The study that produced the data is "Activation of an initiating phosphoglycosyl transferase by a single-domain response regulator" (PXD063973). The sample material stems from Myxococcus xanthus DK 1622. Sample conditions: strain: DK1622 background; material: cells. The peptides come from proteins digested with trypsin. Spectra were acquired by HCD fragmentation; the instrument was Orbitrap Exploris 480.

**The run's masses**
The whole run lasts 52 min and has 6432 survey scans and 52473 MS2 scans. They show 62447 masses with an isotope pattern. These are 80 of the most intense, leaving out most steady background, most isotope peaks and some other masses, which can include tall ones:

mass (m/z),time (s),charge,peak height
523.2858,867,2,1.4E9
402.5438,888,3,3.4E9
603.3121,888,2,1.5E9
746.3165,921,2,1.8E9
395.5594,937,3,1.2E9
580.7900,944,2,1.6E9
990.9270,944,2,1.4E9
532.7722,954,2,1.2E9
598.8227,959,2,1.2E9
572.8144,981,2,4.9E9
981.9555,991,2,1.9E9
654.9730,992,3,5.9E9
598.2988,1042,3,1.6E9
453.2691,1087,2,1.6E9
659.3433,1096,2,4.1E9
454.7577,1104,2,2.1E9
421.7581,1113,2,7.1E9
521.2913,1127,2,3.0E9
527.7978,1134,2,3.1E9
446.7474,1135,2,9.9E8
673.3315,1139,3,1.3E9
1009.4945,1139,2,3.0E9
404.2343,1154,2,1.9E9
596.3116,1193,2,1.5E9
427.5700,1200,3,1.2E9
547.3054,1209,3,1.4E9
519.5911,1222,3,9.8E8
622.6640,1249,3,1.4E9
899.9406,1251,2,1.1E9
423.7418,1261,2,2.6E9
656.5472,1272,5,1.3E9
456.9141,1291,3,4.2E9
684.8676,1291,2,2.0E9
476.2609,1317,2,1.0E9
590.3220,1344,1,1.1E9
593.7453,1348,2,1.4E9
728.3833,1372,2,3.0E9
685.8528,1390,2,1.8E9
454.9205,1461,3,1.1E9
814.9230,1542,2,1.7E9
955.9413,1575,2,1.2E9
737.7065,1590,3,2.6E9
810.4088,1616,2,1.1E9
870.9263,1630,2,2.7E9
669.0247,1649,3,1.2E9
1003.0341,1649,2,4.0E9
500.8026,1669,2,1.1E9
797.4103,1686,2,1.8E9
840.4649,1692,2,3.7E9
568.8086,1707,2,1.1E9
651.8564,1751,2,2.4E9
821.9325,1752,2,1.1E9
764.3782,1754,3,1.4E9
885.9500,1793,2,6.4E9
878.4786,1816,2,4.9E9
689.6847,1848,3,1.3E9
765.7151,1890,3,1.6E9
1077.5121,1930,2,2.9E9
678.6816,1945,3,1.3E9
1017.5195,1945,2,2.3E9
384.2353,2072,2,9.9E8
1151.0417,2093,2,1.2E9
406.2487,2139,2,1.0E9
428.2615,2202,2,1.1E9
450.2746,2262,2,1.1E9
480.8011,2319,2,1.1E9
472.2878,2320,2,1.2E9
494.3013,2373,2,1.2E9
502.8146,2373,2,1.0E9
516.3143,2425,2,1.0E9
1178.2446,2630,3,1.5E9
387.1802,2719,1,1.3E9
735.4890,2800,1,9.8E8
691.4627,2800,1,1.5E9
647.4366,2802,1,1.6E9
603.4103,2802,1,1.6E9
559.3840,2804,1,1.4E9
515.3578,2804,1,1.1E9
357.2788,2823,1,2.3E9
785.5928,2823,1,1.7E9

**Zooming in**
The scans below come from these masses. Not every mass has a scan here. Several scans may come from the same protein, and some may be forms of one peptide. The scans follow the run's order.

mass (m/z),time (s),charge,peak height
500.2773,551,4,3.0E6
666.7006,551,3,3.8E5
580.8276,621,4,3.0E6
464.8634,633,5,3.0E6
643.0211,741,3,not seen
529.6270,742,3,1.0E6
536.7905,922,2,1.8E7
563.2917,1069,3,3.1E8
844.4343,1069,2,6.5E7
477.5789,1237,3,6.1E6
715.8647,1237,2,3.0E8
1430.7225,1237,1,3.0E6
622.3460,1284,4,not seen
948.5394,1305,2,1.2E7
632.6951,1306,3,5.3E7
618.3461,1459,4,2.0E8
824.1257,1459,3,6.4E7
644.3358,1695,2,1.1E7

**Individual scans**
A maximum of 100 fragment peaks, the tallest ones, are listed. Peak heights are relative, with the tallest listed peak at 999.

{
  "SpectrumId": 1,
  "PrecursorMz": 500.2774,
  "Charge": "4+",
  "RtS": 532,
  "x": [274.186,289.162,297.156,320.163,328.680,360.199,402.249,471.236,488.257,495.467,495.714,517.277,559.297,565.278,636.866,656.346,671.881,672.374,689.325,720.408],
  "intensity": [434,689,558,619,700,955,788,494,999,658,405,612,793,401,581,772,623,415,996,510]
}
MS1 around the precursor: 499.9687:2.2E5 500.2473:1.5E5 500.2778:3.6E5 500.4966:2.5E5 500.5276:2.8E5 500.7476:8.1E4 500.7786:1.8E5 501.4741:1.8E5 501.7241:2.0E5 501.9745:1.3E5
What each peak is: 488.257 = y5, 360.199 = y4, 559.297 = y6, 656.346 = y7, 328.680 = y7²⁺, 289.162 = y3, 671.881 = b15²⁺, 320.163 = y7-NH3²⁺, 297.156 = internal PAQ, 720.408 = b16²⁺, 471.236 = y5-NH3
Proposed peptide: APAPEKPAAAKPAAAPAQAGGR, probability 60%; alternatively none of these, probability 40%
Protein: Acetyltransferase component of pyruvate dehydrogenase complex (pdhC, Q1D8Y6), if the peptide is right

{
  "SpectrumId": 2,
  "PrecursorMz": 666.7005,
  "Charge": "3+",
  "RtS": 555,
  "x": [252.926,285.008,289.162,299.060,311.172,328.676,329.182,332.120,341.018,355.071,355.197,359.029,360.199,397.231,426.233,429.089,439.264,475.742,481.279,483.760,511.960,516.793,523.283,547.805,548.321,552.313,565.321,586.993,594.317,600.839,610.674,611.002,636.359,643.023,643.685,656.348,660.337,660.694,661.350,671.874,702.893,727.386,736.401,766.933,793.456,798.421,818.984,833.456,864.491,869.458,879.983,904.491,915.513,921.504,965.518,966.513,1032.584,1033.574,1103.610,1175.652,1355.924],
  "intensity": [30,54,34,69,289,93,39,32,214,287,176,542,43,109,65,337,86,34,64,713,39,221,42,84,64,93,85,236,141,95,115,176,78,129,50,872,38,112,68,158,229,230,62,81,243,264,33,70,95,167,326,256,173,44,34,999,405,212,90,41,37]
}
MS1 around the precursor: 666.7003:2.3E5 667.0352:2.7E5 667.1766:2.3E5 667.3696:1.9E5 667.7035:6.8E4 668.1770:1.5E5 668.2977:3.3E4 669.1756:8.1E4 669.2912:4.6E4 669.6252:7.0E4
What each peak is: 966.513 = y11, 656.348 = y7, 483.760 = y11²⁺, 1032.584 = b11, 879.983 = y19²⁺, 311.172 = internal PAAA, 798.421 = y9, 904.491 = b10, 586.993 = y19³⁺, 727.386 = y8, 702.893 = y16²⁺, 516.793 = b11²⁺, 355.197 = internal PEK, 915.513 = y20²⁺, 869.458 = y10, 671.874 = b15²⁺, 594.317 = b6, 643.023 = y21³⁺, 610.674 = y20³⁺, 660.694 = prec-H2O³⁺, 600.839 = b13²⁺, 328.676 = y7²⁺, 439.264 = internal PAAAK, 565.321 = b12²⁺, 547.805 = y12²⁺, 766.933 = y17²⁺, 636.359 = b14²⁺, 833.456 = b9, 426.233 = internal APEK, 360.199 = y4, 289.162 = y3
Proposed peptide: APAPEKPAAAKPAAAPAQAGGR, probability 99%
Protein: Acetyltransferase component of pyruvate dehydrogenase complex (pdhC, Q1D8Y6)

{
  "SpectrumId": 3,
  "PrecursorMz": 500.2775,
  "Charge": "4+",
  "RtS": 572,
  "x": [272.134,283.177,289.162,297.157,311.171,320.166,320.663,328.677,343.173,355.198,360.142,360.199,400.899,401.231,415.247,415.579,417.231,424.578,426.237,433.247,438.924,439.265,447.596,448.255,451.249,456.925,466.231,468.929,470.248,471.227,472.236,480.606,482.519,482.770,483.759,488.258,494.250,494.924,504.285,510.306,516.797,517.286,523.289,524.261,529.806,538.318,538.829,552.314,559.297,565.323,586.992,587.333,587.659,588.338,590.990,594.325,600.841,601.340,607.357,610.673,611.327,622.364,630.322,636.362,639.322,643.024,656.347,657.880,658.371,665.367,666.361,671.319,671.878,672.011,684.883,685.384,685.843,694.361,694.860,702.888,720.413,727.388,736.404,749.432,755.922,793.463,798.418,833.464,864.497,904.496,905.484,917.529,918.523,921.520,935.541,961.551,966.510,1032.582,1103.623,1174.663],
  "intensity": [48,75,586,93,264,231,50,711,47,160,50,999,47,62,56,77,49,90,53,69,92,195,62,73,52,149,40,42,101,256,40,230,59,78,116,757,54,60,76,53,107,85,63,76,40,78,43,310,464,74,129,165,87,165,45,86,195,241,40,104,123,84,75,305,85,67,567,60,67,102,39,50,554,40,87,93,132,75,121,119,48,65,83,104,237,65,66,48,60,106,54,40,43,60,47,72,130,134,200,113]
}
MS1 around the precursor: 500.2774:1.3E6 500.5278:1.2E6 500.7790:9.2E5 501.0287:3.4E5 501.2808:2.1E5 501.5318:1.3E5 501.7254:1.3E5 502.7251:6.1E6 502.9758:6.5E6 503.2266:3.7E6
Same neutral mass as scan 2, at another charge and at about the same time. Shared peaks include scan 2's y8, y9, y11, y11²⁺, y16²⁺, y19³⁺, y20³⁺ and y21³⁺.
What each peak is: 360.199 = y4, 488.258 = y5, 328.677 = y7²⁺, 289.162 = y3, 656.347 = y7, 671.878 = b15²⁺, 559.297 = y6, 636.362 = b14²⁺, 311.171 = internal PAAA, 471.227 = y5-NH3, 601.340 = b13²⁺ M+1, 755.922 = b17²⁺, 320.166 = y7-NH3²⁺, 480.606 = b16³⁺, 439.265 = internal PAAAK, 600.841 = b13²⁺, 355.198 = internal PEK, 1032.582 = b11, 966.510 = y11, 586.992 = y19³⁺, 702.888 = y16²⁺, 483.759 = y11²⁺, 516.797 = b11²⁺, 904.496 = b10, 610.673 = y20³⁺, 297.157 = internal PAQ, 424.578 = b14³⁺, 594.325 = b6, 639.322 = y7-NH3, 482.770 = y21⁴⁺ M+1, 504.285 = b17³⁺, 565.323 = b12²⁺, 448.255 = b15³⁺, 643.024 = y21³⁺, 798.418 = y9, 727.388 = y8, 523.289 = internal PAPEK, 401.231 = b13³⁺ M+1, 482.519 = y21⁴⁺, 426.237 = internal APEK, 417.231 = b9²⁺, 720.413 = b16²⁺, 272.134 = y3-NH3, 400.899 = b13³⁺, 343.173 = y4-NH3, 468.929 = y16³⁺, 466.231 = b5
Proposed peptide: APAPEKPAAAKPAAAPAQAGGR, probability 99%
Protein: Acetyltransferase component of pyruvate dehydrogenase complex (pdhC, Q1D8Y6)

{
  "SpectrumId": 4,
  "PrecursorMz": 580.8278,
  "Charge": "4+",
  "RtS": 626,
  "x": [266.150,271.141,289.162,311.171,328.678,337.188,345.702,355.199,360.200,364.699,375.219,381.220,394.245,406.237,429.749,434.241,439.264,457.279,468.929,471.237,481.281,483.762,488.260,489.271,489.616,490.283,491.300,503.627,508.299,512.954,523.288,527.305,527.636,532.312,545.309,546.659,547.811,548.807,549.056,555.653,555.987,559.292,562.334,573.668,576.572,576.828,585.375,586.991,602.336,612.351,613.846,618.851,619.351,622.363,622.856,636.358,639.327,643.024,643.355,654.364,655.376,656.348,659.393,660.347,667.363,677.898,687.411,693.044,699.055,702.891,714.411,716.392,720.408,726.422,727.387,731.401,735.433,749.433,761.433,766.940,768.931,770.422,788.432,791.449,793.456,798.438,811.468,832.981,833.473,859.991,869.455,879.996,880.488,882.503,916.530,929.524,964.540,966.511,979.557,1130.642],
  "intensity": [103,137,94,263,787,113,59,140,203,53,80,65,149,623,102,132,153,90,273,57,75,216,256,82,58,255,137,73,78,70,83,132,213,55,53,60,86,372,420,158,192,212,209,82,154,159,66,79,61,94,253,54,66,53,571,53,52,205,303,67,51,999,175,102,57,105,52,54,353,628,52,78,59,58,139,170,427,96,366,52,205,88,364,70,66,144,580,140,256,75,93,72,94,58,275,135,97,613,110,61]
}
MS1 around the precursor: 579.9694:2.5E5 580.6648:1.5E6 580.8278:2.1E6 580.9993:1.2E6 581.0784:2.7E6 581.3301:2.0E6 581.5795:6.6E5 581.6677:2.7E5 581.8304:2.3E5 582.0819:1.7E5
Against scan 3, this peptide measures about 322.20 Da heavier. The peaks in common include scan 3's y7²⁺, y8, y11, y11²⁺, y16²⁺, y16³⁺, y19³⁺ and y21³⁺. Shifted by that mass, divided by the ion's charge: scan 3's b5 to 788.432 (b8 here), b6 to 916.530 (b9 here), b11²⁺ to 677.898 (b14²⁺ here), b12²⁺ to 726.422 (b15²⁺ here), b13³⁺ to 508.299 (b16³⁺ here).
What each peak is: 656.348 = y7, 328.678 = y7²⁺, 702.891 = y16²⁺, 966.511 = y11, 549.056 = y24⁴⁺ M+1, 548.807 = y24⁴⁺, 788.432 = b8, 699.055 = y23³⁺, 643.355 = y21³⁺ M+1, 916.530 = b9, 468.929 = y16³⁺, 311.171 = internal PAAA, 488.260 = y5, 613.846 = b13²⁺, 483.762 = y11²⁺, 559.292 = y6, 562.334 = b6, 643.024 = y21³⁺, 360.200 = y4, 555.987 = b18³⁺ M+1, 659.393 = b7, 731.401 = y24³⁺, 555.653 = b18³⁺, 576.572 = prec-NH3⁴⁺, 439.264 = internal PAAAK, 394.245 = b4, 355.199 = internal PEK, 832.981 = b18²⁺, 727.387 = y8, 271.141 = internal AQA, 491.300 = b5, 434.241 = internal PPAPA, 337.188 = internal PAPA, 677.898 = b14²⁺, 266.150 = internal PPA, 289.162 = y3, 869.455 = y10, 770.422 = b8-H2O, 547.811 = y12²⁺, 523.288 = internal PAPEK, 586.991 = y19³⁺, 508.299 = b16³⁺, 879.996 = y19²⁺, 654.364 = y15²⁺, 619.351 = y14²⁺ M+1, 726.422 = b15²⁺, 471.237 = y5-NH3, 618.851 = y14²⁺, 545.309 = b6-NH3, 766.940 = y17²⁺, 639.327 = y7-NH3
Proposed peptide: KPPAPAPEKPAAAKPAAAPAQAGGR, probability 99%
Protein: Acetyltransferase component of pyruvate dehydrogenase complex (pdhC, Q1D8Y6)

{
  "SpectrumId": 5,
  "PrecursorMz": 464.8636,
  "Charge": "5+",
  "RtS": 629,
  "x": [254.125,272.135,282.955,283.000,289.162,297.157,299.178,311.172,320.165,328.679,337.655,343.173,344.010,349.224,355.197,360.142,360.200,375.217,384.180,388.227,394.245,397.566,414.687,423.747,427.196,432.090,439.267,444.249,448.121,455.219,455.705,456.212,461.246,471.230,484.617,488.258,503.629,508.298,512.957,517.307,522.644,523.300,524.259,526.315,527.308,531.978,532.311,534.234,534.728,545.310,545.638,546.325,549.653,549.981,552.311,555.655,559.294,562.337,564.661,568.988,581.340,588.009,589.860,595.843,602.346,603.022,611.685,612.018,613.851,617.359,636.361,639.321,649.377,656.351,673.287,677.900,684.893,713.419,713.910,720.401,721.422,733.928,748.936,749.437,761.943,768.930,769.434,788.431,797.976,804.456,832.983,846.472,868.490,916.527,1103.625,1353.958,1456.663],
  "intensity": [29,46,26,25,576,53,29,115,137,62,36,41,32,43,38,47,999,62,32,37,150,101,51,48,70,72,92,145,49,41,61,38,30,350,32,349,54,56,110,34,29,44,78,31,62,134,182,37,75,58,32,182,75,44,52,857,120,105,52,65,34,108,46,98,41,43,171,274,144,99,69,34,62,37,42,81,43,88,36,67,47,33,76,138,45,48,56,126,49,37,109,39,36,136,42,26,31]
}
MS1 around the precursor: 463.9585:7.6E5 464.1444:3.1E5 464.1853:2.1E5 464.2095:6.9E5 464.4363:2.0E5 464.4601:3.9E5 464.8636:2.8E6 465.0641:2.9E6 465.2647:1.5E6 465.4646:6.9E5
Same neutral mass as scan 4, in a different charge state and at about the same time. The peaks in common include scan 4's b18²⁺, b18³⁺, y3, y4, y5, y6, y7 and y7²⁺.
What each peak is: 360.200 = y4, 555.655 = b18³⁺, 289.162 = y3, 471.230 = y5-NH3, 488.258 = y5, 612.018 = b20³⁺ M+1, 532.311 = b17³⁺ M+1, 611.685 = b20³⁺, 394.245 = b4, 613.851 = b13²⁺, 320.165 = y7-NH3²⁺, 916.527 = b9, 531.978 = b17³⁺, 788.431 = b8, 559.294 = y6, 311.172 = internal PAAA, 832.983 = b18²⁺, 588.009 = b19³⁺, 562.337 = b6, 439.267 = internal PAAAK, 677.900 = b14²⁺, 328.679 = y7²⁺, 545.310 = b6-NH3, 508.298 = b16³⁺, 297.157 = internal PAQ, 272.135 = y3-NH3, 761.943 = b16²⁺, 343.173 = y4-NH3, 355.197 = internal PEK, 656.351 = y7, 639.321 = y7-NH3, 484.617 = b15³⁺
Proposed peptide: KPPAPAPEKPAAAKPAAAPAQAGGR, probability 99%
Protein: Acetyltransferase component of pyruvate dehydrogenase complex (pdhC, Q1D8Y6)

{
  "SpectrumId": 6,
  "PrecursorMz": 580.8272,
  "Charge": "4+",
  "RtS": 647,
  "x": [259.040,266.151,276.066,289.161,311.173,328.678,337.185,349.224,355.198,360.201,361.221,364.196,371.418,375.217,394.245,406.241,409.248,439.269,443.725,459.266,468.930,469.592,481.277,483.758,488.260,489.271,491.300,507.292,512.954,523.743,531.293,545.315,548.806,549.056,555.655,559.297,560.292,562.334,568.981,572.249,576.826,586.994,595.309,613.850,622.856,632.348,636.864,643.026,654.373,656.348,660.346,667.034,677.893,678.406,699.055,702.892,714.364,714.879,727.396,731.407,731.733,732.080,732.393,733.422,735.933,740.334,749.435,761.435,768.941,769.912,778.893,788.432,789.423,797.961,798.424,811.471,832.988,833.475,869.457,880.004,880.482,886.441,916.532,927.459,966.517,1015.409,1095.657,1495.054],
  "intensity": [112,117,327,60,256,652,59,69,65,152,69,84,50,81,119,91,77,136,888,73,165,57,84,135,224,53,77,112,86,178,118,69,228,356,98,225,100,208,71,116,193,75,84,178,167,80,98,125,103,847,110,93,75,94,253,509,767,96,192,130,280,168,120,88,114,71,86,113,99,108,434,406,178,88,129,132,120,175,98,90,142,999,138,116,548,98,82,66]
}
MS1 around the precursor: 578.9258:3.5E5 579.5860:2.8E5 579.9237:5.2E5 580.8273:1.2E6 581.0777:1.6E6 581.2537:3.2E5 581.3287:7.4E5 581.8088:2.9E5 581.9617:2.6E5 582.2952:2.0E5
The same neutral mass as scan 5, at another charge and at about the same time. Recurring here: scan 5's b18²⁺, b18³⁺, y3, y4, y5, y6, y7 and y7²⁺.
What each peak is: 656.348 = y7, 328.678 = y7²⁺, 966.517 = y11, 702.892 = y16²⁺, 788.432 = b8, 549.056 = y24⁴⁺ M+1, 311.173 = internal PAAA, 699.055 = y23³⁺, 548.806 = y24⁴⁺, 559.297 = y6, 488.260 = y5, 562.334 = b6, 727.396 = y8, 613.850 = b13²⁺, 468.930 = y16³⁺, 360.201 = y4, 916.532 = b9, 439.269 = internal PAAAK, 483.758 = y11²⁺, 731.407 = y24³⁺, 798.424 = y9, 643.026 = y21³⁺, 832.988 = b18²⁺, 394.245 = b4, 531.293 = internal PPAPAP, 266.151 = internal PPA, 507.292 = b10²⁺, 654.373 = y15²⁺, 869.457 = y10, 555.655 = b18³⁺, 364.196 = y8²⁺, 491.300 = b5, 586.994 = y19³⁺, 677.893 = b14²⁺, 545.315 = b6-NH3, 355.198 = internal PEK, 289.161 = y3, 337.185 = internal PAPA
Proposed peptide: KPPAPAPEKPAAAKPAAAPAQAGGR, probability 99%
Protein: Acetyltransferase component of pyruvate dehydrogenase complex (pdhC, Q1D8Y6)

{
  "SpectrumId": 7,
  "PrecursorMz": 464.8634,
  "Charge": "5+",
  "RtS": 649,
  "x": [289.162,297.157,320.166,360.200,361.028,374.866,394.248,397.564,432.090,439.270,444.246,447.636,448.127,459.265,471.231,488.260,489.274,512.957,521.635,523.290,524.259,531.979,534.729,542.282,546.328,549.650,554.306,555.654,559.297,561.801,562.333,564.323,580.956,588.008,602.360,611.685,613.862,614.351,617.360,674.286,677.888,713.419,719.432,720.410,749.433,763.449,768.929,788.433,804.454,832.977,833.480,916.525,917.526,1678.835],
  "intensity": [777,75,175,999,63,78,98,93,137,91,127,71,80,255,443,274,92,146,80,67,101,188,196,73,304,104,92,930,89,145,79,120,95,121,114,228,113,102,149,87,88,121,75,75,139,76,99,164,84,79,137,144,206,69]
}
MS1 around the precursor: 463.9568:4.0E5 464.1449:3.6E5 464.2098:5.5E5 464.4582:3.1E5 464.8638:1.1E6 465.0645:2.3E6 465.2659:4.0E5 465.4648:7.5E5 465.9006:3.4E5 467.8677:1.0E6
Same neutral mass as scan 6, in a different charge state and at about the same time. The peaks in common include scan 6's b9, b14²⁺, b18²⁺, b18³⁺, y3, y4, y5 and y6.
What each peak is: 360.200 = y4, 555.654 = b18³⁺, 289.162 = y3, 471.231 = y5-NH3, 488.260 = y5, 611.685 = b20³⁺, 531.979 = b17³⁺, 320.166 = y7-NH3²⁺, 788.433 = b8, 916.525 = b9, 833.480 = b18²⁺ M+1, 588.008 = b19³⁺, 394.248 = b4, 439.270 = internal PAAAK, 559.297 = y6, 677.888 = b14²⁺, 832.977 = b18²⁺, 562.333 = b6, 297.157 = internal PAQ, 523.290 = internal PAPEK
Proposed peptide: KPPAPAPEKPAAAKPAAAPAQAGGR, probability 90%
Protein: Acetyltransferase component of pyruvate dehydrogenase complex (pdhC, Q1D8Y6)

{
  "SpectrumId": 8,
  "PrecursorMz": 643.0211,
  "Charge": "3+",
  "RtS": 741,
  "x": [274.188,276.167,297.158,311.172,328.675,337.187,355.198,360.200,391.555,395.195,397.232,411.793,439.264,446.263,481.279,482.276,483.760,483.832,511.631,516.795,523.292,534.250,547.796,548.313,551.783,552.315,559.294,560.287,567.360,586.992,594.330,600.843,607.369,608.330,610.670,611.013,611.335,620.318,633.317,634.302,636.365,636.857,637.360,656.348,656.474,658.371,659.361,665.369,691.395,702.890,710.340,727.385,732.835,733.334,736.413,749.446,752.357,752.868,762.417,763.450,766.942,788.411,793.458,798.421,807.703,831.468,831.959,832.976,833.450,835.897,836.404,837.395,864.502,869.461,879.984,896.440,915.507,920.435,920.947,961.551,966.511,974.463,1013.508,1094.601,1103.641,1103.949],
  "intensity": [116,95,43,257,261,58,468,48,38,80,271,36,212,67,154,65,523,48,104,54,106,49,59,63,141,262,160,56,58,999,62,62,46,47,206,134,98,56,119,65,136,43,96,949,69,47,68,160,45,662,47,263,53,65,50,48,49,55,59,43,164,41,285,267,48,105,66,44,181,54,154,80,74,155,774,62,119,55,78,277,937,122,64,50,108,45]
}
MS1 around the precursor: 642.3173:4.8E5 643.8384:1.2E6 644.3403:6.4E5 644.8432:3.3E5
Relative to scan 2, this peptide measures about 71.04 Da lighter. Shared peaks include that scan's y11, y11²⁺, y16²⁺, y17²⁺, y19²⁺, y19³⁺, y20²⁺ and y20³⁺. Shifted by that mass, divided by the ion's charge: that scan's b6 to 523.292 (b5 here), b9 to 762.417 (b8 here), b10 to 833.450 (b9 here), b11 to 961.551 (b10 here), b11²⁺ to 481.279 (b10²⁺ here).
What each peak is: 586.992 = y19³⁺, 656.348 = y7, 966.511 = y11, 879.984 = y19²⁺, 702.890 = y16²⁺, 483.760 = y11²⁺, 355.198 = internal PEK, 961.551 = b10, 798.421 = y9, 727.385 = y8, 328.675 = y7²⁺, 311.172 = internal PAAA, 439.264 = internal PAAAK, 610.670 = y20³⁺, 833.450 = b9, 766.942 = y17²⁺, 559.294 = y6, 869.461 = y10, 481.279 = b10²⁺, 636.365 = b14²⁺, 915.507 = y20²⁺, 523.292 = b5, 831.468 = y18²⁺, 395.195 = b4, 600.843 = b13²⁺, 594.330 = internal PEKPAA, 762.417 = b8, 337.187 = b7-H2O²⁺, 1094.601 = y12, 360.200 = y4, 297.158 = internal PAQ
Proposed peptide: PAPEKPAAAKPAAAPAQAGGR, probability 99%
Protein: Acetyltransferase component of pyruvate dehydrogenase complex (pdhC, Q1D8Y6)

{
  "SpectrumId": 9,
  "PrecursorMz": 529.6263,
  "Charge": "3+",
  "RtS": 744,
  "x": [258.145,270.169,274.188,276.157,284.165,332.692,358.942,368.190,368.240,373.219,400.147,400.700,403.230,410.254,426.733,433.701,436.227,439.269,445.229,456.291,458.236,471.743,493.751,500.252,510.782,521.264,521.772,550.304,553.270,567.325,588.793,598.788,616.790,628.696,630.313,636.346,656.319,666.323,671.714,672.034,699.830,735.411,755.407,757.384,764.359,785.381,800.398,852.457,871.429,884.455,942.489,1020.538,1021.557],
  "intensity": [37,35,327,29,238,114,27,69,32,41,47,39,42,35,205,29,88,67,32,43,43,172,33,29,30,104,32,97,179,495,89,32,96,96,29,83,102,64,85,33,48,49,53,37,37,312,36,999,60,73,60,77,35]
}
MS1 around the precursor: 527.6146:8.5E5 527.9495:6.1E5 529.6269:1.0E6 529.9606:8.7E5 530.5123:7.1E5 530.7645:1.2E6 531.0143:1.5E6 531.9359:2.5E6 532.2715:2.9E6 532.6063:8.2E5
What each peak is: 852.457 = y8, 567.325 = b6, 284.165 = b6²⁺, 426.733 = y8²⁺, 332.692 = b7²⁺, 550.304 = b6-NH3, 636.346 = internal PGVRPE, 1020.538 = y10, 368.190 = internal PAAQ, 439.269 = b5, 755.407 = y7, 735.411 = b8, 410.254 = internal PGVR, 510.782 = y10²⁺
Proposed peptide: KAPAAQPAPGVRPEPT, probability 85%; alternatively none of these, probability 15%
Protein: Acetyltransferase component of pyruvate dehydrogenase complex (pdhC, Q1D8Y6)

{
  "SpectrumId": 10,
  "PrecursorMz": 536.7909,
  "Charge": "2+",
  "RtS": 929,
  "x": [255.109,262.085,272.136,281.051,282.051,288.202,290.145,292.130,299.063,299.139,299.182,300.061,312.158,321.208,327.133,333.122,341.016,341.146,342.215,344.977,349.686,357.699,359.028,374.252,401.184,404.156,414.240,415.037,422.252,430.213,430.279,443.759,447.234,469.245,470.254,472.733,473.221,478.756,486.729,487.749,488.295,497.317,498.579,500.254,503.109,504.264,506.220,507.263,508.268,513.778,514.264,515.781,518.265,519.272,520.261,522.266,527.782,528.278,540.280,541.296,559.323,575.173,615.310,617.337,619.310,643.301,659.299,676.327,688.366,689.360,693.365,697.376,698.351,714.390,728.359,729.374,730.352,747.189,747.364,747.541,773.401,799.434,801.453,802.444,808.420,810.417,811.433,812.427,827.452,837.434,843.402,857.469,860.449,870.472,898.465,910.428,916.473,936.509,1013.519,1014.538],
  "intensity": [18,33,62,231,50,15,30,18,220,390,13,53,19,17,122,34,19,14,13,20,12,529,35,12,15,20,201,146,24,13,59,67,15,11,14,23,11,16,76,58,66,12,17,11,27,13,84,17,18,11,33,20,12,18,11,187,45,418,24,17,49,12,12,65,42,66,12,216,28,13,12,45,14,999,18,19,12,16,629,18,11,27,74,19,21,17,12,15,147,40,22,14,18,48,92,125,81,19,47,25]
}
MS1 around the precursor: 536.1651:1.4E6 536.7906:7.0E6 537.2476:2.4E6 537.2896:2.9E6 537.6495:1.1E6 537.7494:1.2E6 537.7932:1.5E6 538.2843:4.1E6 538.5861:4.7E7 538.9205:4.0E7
What each peak is: 528.278 = prec-NH3²⁺, 898.465 = b8, 916.473 = y8, 801.453 = y7, 643.301 = b5, 272.136 = b2, 430.279 = y4, 559.323 = y5, 870.472 = a8, 527.782 = prec-H2O²⁺, 514.264 = b4, 688.366 = y6, 255.109 = b2-NH3, 342.215 = y3-NH3, 615.310 = a5
Proposed peptide: RDIEEALAR, probability 90%
Protein: Acetyltransferase component of pyruvate dehydrogenase complex (pdhC, Q1D8Y6)
Probably co-isolated: YYAGLSEDR [z=2] - 290.145 = y2, 327.133 = b2, 506.220 = y4, 619.310 = y5, 676.327 = y6, 747.364 = y7, 910.428 = y8

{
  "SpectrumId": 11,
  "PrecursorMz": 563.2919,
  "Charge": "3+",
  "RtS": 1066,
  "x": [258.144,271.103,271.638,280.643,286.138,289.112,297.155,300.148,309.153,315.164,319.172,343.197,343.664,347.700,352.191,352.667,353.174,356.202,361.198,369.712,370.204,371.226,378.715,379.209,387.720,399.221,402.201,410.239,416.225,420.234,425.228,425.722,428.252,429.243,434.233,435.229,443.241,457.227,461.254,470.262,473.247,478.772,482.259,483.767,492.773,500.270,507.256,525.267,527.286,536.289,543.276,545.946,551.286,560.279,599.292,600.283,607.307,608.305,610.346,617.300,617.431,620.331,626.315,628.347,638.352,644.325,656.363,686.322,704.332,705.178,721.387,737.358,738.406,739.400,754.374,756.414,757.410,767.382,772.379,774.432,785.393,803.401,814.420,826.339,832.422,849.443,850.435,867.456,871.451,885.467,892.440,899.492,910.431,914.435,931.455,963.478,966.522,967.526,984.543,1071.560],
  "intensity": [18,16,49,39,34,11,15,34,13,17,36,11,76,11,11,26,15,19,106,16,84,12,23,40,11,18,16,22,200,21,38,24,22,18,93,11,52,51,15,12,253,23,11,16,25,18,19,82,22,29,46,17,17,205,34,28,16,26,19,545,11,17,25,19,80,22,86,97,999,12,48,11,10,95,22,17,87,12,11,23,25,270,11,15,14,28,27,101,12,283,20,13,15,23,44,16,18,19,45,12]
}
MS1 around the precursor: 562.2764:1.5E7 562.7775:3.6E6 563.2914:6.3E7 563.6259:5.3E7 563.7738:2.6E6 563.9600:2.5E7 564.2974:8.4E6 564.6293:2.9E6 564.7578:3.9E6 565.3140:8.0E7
What each peak is: 704.332 = y8, 617.300 = y7, 885.467 = b8, 803.401 = y9, 473.247 = y5, 560.279 = y6, 416.225 = y4, 867.456 = b8-H2O, 686.322 = y8-H2O, 739.400 = b7-H2O, 434.233 = b8-H2O²⁺, 757.410 = b7, 656.363 = b6, 370.204 = b7-H2O²⁺, 525.267 = b5-H2O, 638.352 = b6-H2O, 343.664 = y8-H2O²⁺, 443.241 = b8²⁺, 457.227 = y10-H2O²⁺, 271.638 = y6-H2O²⁺, 543.276 = b5, 984.543 = b9, 931.455 = y10, 379.209 = b7²⁺, 280.643 = y6²⁺, 319.172 = y3, 300.148 = y7-H2O²⁺, 286.138 = internal GLD, 599.292 = y7-H2O, 536.289 = b10²⁺, 600.283 = y7-NH3, 352.667 = y8²⁺, 492.773 = b9²⁺, 785.393 = y9-H2O, 914.435 = y10-NH3, 527.286 = b10-H2O²⁺, 428.252 = b4, 410.239 = b4-H2O, 967.526 = b9-H2O M+1, 399.221 = internal GLDL, 966.522 = b9-H2O, 258.144 = b2, 315.164 = b3, 402.201 = y9²⁺, 483.767 = b9-H2O²⁺, 297.155 = b3-H2O, 309.153 = y7²⁺, 1071.560 = b10, 343.197 = internal LTQ, 289.112 = internal SGSG
Proposed peptide: EKGLDLTQVSGSGPSGR, probability 99%
Protein: Acetyltransferase component of pyruvate dehydrogenase complex (pdhC, Q1D8Y6)

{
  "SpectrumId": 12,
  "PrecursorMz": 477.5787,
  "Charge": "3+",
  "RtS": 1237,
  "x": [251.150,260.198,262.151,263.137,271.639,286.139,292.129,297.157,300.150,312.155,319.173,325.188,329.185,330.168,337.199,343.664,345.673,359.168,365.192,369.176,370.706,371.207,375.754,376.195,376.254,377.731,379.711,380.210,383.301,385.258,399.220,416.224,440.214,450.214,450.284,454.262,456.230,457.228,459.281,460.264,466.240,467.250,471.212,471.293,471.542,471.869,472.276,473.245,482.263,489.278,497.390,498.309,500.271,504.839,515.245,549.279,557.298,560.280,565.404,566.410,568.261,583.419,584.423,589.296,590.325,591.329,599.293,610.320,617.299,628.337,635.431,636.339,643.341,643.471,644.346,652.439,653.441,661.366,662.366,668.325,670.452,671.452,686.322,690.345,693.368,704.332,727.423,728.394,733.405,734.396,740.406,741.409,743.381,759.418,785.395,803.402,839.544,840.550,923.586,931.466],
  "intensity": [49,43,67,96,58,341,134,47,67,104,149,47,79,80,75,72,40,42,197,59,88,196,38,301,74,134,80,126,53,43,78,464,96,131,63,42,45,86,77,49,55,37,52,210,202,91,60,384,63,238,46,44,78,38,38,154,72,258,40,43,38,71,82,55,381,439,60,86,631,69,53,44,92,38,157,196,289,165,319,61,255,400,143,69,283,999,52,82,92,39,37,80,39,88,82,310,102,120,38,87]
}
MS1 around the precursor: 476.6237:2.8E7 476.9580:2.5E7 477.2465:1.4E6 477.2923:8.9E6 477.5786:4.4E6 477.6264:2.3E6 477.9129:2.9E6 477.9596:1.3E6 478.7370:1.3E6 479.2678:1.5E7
Against scan 11, this peptide measures about 257.14 Da lighter. Shared peaks include scan 11's y3, y4, y5, y6, y7, y8, y9 and y10. Shifted by that mass: scan 11's b5 to 286.139 (b3 here), b6 to 399.220 (b4 here), b7 to 500.271 (b5 here), b8 to 628.337 (b6 here).
What each peak is: 704.332 = y8, 617.299 = y7, 416.224 = y4, 473.245 = y5, 286.139 = b3, 803.402 = y9, 560.280 = y6, 319.173 = y3, 686.322 = y8-H2O, 312.155 = internal DLT-H2O, 931.466 = y10, 610.320 = b6-H2O, 457.228 = y10-H2O²⁺, 785.395 = y9-H2O, 330.168 = internal DLT, 399.220 = b4, 500.271 = b5, 343.664 = y8-H2O²⁺, 628.337 = b6, 300.150 = y7-H2O²⁺, 482.263 = b5-H2O, 472.276 = a5, 599.293 = y7-H2O, 271.639 = y6-H2O²⁺, 466.240 = y10²⁺
Proposed peptide: GLDLTQVSGSGPSGR, probability 99%
Protein: Acetyltransferase component of pyruvate dehydrogenase complex (pdhC, Q1D8Y6)

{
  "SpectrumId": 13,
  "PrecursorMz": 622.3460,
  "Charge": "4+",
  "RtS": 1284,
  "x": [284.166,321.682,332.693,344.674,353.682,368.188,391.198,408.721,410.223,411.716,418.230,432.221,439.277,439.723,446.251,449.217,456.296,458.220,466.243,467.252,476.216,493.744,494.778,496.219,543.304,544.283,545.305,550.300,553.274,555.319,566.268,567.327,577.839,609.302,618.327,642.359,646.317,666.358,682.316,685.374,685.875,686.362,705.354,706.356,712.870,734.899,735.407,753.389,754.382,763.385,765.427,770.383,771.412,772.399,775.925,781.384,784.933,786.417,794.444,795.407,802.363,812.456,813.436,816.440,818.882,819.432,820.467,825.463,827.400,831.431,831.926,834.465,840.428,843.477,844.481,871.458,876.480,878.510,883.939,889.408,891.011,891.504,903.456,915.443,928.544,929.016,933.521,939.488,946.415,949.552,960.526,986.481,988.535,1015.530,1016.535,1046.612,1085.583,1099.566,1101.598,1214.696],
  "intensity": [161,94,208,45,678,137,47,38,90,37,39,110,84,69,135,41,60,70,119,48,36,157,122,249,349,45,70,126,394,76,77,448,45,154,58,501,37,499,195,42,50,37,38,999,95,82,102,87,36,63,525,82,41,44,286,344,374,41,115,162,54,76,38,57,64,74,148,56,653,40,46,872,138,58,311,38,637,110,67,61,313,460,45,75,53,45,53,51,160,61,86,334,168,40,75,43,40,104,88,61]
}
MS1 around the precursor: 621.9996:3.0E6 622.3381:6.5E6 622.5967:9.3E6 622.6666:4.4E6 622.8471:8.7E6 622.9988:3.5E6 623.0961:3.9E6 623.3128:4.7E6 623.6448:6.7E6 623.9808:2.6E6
Compared with scan 9, this peptide measures about 899.50 Da heavier. Recurring here: that scan's b6, b6²⁺, b7²⁺ and b8. Shifted by that mass, divided by the ion's charge: that scan's y8²⁺ to 876.480 (y16²⁺ here), y10²⁺ to 960.526 (y18²⁺ here).
What each peak is: 706.356 = y6, 834.465 = b17²⁺, 353.682 = y6²⁺, 876.480 = y16²⁺, 642.359 = y6-CH4SO, 891.504 = b18²⁺ M+1, 567.327 = b6, 784.933 = b16²⁺, 891.011 = b18²⁺, 844.481 = y16-CH4SO²⁺, 775.925 = b16-H2O²⁺, 496.219 = y4, 332.693 = b7²⁺, 284.166 = b6²⁺, 609.302 = y5, 550.300 = b6-NH3, 494.778 = b11²⁺, 432.221 = y4-CH4SO, 1099.566 = y10-NH3, 735.407 = b8, 321.682 = y6-CH4SO²⁺, 410.223 = y7²⁺, 960.526 = y18²⁺, 819.432 = y7, 545.305 = y5-CH4SO, 825.463 = b17-H2O²⁺, 685.875 = b14²⁺, 344.674 = y6-H2O²⁺, 771.412 = b23³⁺
Proposed peptide: KAPAAQPAPGVRPEPTVLPLSSM[Oxidation]R, probability 90%
Protein: Acetyltransferase component of pyruvate dehydrogenase complex (pdhC, Q1D8Y6)

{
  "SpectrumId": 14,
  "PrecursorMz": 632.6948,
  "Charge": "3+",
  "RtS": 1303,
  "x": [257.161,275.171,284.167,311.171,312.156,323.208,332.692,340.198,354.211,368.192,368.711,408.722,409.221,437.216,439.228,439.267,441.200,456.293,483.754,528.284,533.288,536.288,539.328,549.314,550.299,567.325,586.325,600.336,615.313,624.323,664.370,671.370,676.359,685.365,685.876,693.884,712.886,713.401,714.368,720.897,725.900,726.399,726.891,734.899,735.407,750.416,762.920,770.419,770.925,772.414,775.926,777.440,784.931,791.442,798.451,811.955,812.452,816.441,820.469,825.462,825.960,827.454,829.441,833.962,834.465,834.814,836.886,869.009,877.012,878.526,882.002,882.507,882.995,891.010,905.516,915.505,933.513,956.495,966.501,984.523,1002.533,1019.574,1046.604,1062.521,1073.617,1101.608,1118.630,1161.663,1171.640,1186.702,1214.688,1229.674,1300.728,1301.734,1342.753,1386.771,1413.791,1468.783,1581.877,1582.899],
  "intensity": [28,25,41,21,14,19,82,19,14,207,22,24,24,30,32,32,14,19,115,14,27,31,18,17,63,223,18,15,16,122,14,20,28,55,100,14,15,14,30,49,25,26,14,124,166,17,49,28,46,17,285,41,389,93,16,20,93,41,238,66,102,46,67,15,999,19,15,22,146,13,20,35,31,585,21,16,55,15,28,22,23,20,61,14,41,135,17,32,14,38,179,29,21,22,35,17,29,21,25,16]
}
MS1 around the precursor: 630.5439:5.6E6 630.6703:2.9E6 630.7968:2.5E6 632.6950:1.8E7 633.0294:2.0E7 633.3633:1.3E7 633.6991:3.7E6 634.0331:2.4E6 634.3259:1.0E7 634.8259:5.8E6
Against scan 9, this peptide measures about 309.21 Da heavier. Shared peaks include scan 9's b5, b6, b6²⁺ and b7²⁺. Shifted by that mass: that scan's y8 to 1161.663 (y11 here).
What each peak is: 834.465 = b17²⁺, 891.010 = b18²⁺, 784.931 = b16²⁺, 775.926 = b16-H2O²⁺, 567.325 = b6, 368.192 = internal PAAQ, 1214.688 = y12-H2O, 825.960 = b17-NH3²⁺, 685.876 = b14²⁺, 791.442 = y16-H2O²⁺, 332.692 = b7²⁺, 825.462 = b17-H2O²⁺, 550.299 = b6-NH3, 1046.604 = y10-H2O, 720.897 = y14-NH3²⁺, 284.167 = b6²⁺, 882.507 = b18-H2O²⁺ M+1, 439.267 = b5, 1161.663 = y11, 726.399 = b15-NH3²⁺ M+1, 725.900 = b15-NH3²⁺, 1581.877 = y16-H2O, 311.171 = internal APAA, 882.002 = b18-H2O²⁺, 539.328 = a6, 549.314 = b6-H2O
Proposed peptide: KAPAAQPAPGVRPEPTVLP, probability 90%
Protein: Acetyltransferase component of pyruvate dehydrogenase complex (pdhC, Q1D8Y6)

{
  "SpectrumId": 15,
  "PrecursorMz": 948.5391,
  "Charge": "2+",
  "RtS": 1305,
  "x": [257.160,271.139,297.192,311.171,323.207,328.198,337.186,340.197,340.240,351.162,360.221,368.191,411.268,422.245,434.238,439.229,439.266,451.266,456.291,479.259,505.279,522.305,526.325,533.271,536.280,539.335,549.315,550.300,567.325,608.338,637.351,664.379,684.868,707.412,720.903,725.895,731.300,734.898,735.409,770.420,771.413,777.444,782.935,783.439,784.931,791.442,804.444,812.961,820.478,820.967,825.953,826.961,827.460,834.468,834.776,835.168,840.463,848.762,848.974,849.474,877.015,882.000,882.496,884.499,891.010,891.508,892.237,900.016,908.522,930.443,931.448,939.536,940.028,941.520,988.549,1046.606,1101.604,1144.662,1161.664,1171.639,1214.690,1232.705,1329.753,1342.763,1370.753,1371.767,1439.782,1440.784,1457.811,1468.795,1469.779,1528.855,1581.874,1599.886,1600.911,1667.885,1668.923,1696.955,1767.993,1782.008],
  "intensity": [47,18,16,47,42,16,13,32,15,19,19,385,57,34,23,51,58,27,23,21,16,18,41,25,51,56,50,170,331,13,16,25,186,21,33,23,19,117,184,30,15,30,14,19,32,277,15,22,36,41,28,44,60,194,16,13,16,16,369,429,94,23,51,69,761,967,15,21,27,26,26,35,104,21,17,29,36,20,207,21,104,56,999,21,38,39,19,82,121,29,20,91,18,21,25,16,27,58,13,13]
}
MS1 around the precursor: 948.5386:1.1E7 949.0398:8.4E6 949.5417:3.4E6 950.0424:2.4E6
The same neutral mass as scan 14, in a different charge state and at about the same time. Shared peaks include scan 14's b5, b6, b16²⁺, b17²⁺, b18²⁺ and y11.
What each peak is: 1329.753 = y13, 891.508 = b18²⁺ M+1, 891.010 = b18²⁺, 849.474 = y17²⁺ M+1, 368.191 = internal PAAQ, 848.974 = y17²⁺, 567.325 = b6, 791.442 = y16-H2O²⁺, 1161.664 = y11, 834.468 = b17²⁺, 735.409 = b8, 550.300 = b6-NH3, 1457.811 = y14, 940.028 = prec-NH3²⁺, 1214.690 = y12-H2O, 1528.855 = y15, 1440.784 = y14-NH3, 884.499 = y18²⁺, 1696.955 = y17, 439.266 = b5, 539.335 = a6, 1232.705 = y12, 536.280 = internal PAAQPA, 882.496 = b18-NH3²⁺, 549.315 = b6-H2O, 311.171 = internal APAA, 526.325 = y5, 1371.767 = b14 M+1, 1370.753 = b14, 939.536 = prec-H2O²⁺, 422.245 = b5-NH3, 720.903 = y14-NH3²⁺, 784.931 = b16²⁺, 1046.606 = y10-H2O, 825.953 = b17-NH3²⁺, 908.522 = y8, 664.379 = b7, 882.000 = b18-H2O²⁺, 725.895 = b15-NH3²⁺, 1342.763 = a14, 1599.886 = y16, 1144.662 = b12, 1581.874 = y16-H2O, 271.139 = internal AAQ, 988.549 = b11, 637.351 = y6-H2O, 297.192 = b3, 840.463 = y17-NH3²⁺, 1767.993 = y18, 608.338 = y12-NH3²⁺
Proposed peptide: KAPAAQPAPGVRPEPTVLP, probability 99%
Protein: Acetyltransferase component of pyruvate dehydrogenase complex (pdhC, Q1D8Y6)

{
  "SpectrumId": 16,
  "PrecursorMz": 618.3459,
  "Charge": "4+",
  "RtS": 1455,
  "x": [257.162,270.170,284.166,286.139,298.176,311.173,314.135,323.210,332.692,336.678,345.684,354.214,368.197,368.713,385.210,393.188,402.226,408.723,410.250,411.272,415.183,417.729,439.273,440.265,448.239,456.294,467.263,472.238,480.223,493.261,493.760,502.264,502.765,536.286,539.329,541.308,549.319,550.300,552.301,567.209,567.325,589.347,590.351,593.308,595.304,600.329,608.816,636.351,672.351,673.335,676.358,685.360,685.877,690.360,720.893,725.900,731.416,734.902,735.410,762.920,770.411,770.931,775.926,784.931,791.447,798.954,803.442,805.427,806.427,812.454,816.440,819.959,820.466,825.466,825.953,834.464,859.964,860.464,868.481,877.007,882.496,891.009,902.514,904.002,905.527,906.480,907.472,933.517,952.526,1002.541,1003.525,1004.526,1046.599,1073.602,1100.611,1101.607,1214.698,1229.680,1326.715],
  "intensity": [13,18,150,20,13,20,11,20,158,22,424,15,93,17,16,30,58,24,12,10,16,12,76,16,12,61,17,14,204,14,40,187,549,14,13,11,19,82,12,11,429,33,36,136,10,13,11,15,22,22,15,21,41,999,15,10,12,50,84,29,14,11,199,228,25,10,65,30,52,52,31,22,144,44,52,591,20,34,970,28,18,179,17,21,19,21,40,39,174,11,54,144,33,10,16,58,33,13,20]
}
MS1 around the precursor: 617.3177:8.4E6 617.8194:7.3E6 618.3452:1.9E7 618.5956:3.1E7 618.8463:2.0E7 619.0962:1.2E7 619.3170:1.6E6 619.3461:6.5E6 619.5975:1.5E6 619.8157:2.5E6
Compared with scan 13, the neutral mass is about 16.00 Da lighter. Recurring here: scan 13's b6, b6²⁺, b7²⁺, b8, b14²⁺, b16²⁺, b17²⁺ and b18²⁺. Moved by the same mass, divided by the ion's charge: scan 13's y4 to 480.223, y5 to 593.308, y6 to 690.360, y6²⁺ to 345.684, y7 to 803.442.
What each peak is: 690.360 = y6, 868.481 = y16²⁺, 834.464 = b17²⁺, 567.325 = b6, 345.684 = y6²⁺, 784.931 = b16²⁺, 480.223 = y4, 775.926 = b16-H2O²⁺, 891.009 = b18²⁺, 952.526 = y18²⁺, 332.692 = b7²⁺, 284.166 = b6²⁺, 593.308 = y5, 735.410 = b8, 550.300 = b6-NH3, 803.442 = y7, 402.226 = y7²⁺, 825.953 = b17-NH3²⁺, 825.466 = b17-H2O²⁺, 685.877 = b14²⁺, 860.464 = y16-NH3²⁺ M+1, 393.188 = y3, 791.447 = y14²⁺, 336.678 = y6-H2O²⁺, 673.335 = y6-NH3, 672.351 = y6-H2O, 819.959 = y15²⁺, 904.002 = y17²⁺, 311.173 = internal APAA, 859.964 = y16-NH3²⁺, 1326.715 = y12, 549.319 = b6-H2O, 882.496 = b18-NH3²⁺, 902.514 = y8, 1100.611 = y10, 385.210 = internal PLSS, 636.351 = internal PGVRPE, 536.286 = internal PAAQPA, 298.176 = internal PTV, 539.329 = a6, 410.250 = internal PGVR, 725.900 = b15-NH3²⁺
Proposed peptide: KAPAAQPAPGVRPEPTVLPLSSMR, probability 99%
Protein: Acetyltransferase component of pyruvate dehydrogenase complex (pdhC, Q1D8Y6)

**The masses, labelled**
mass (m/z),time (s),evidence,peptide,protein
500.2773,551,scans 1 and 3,APAPEKPAAAKPAAAPAQAGGR,pdhC
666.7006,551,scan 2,APAPEKPAAAKPAAAPAQAGGR,pdhC
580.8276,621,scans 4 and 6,KPPAPAPEKPAAAKPAAAPAQAGGR,pdhC
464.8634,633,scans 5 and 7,KPPAPAPEKPAAAKPAAAPAQAGGR,pdhC
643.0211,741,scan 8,PAPEKPAAAKPAAAPAQAGGR,pdhC
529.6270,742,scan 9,KAPAAQPAPGVRPEPT,pdhC
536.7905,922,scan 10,RDIEEALAR,pdhC
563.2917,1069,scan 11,EKGLDLTQVSGSGPSGR,pdhC
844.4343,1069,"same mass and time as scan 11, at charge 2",EKGLDLTQVSGSGPSGR,pdhC
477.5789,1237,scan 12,GLDLTQVSGSGPSGR,pdhC
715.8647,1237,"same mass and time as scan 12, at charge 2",GLDLTQVSGSGPSGR,pdhC
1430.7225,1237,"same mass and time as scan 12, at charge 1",GLDLTQVSGSGPSGR,pdhC
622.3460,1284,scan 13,KAPAAQPAPGVRPEPTVLPLSSM[Oxidation]R,pdhC
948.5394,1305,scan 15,KAPAAQPAPGVRPEPTVLP,pdhC
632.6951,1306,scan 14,KAPAAQPAPGVRPEPTVLP,pdhC
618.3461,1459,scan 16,KAPAAQPAPGVRPEPTVLPLSSMR,pdhC
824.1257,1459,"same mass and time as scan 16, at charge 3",KAPAAQPAPGVRPEPTVLPLSSMR,pdhC
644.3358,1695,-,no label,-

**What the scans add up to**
- Scans 2, 3, 4, 5, 6, 7, 8, 9, 10, 11, 12, 13, 14, 15 and 16: 9 peptides of Acetyltransferase component of pyruvate dehydrogenase complex (pdhC, Q1D8Y6). These scans cover residues 215-239, 253-269, 273-281 and 291-314 of its 527 residues. Scan 1 may belong here too.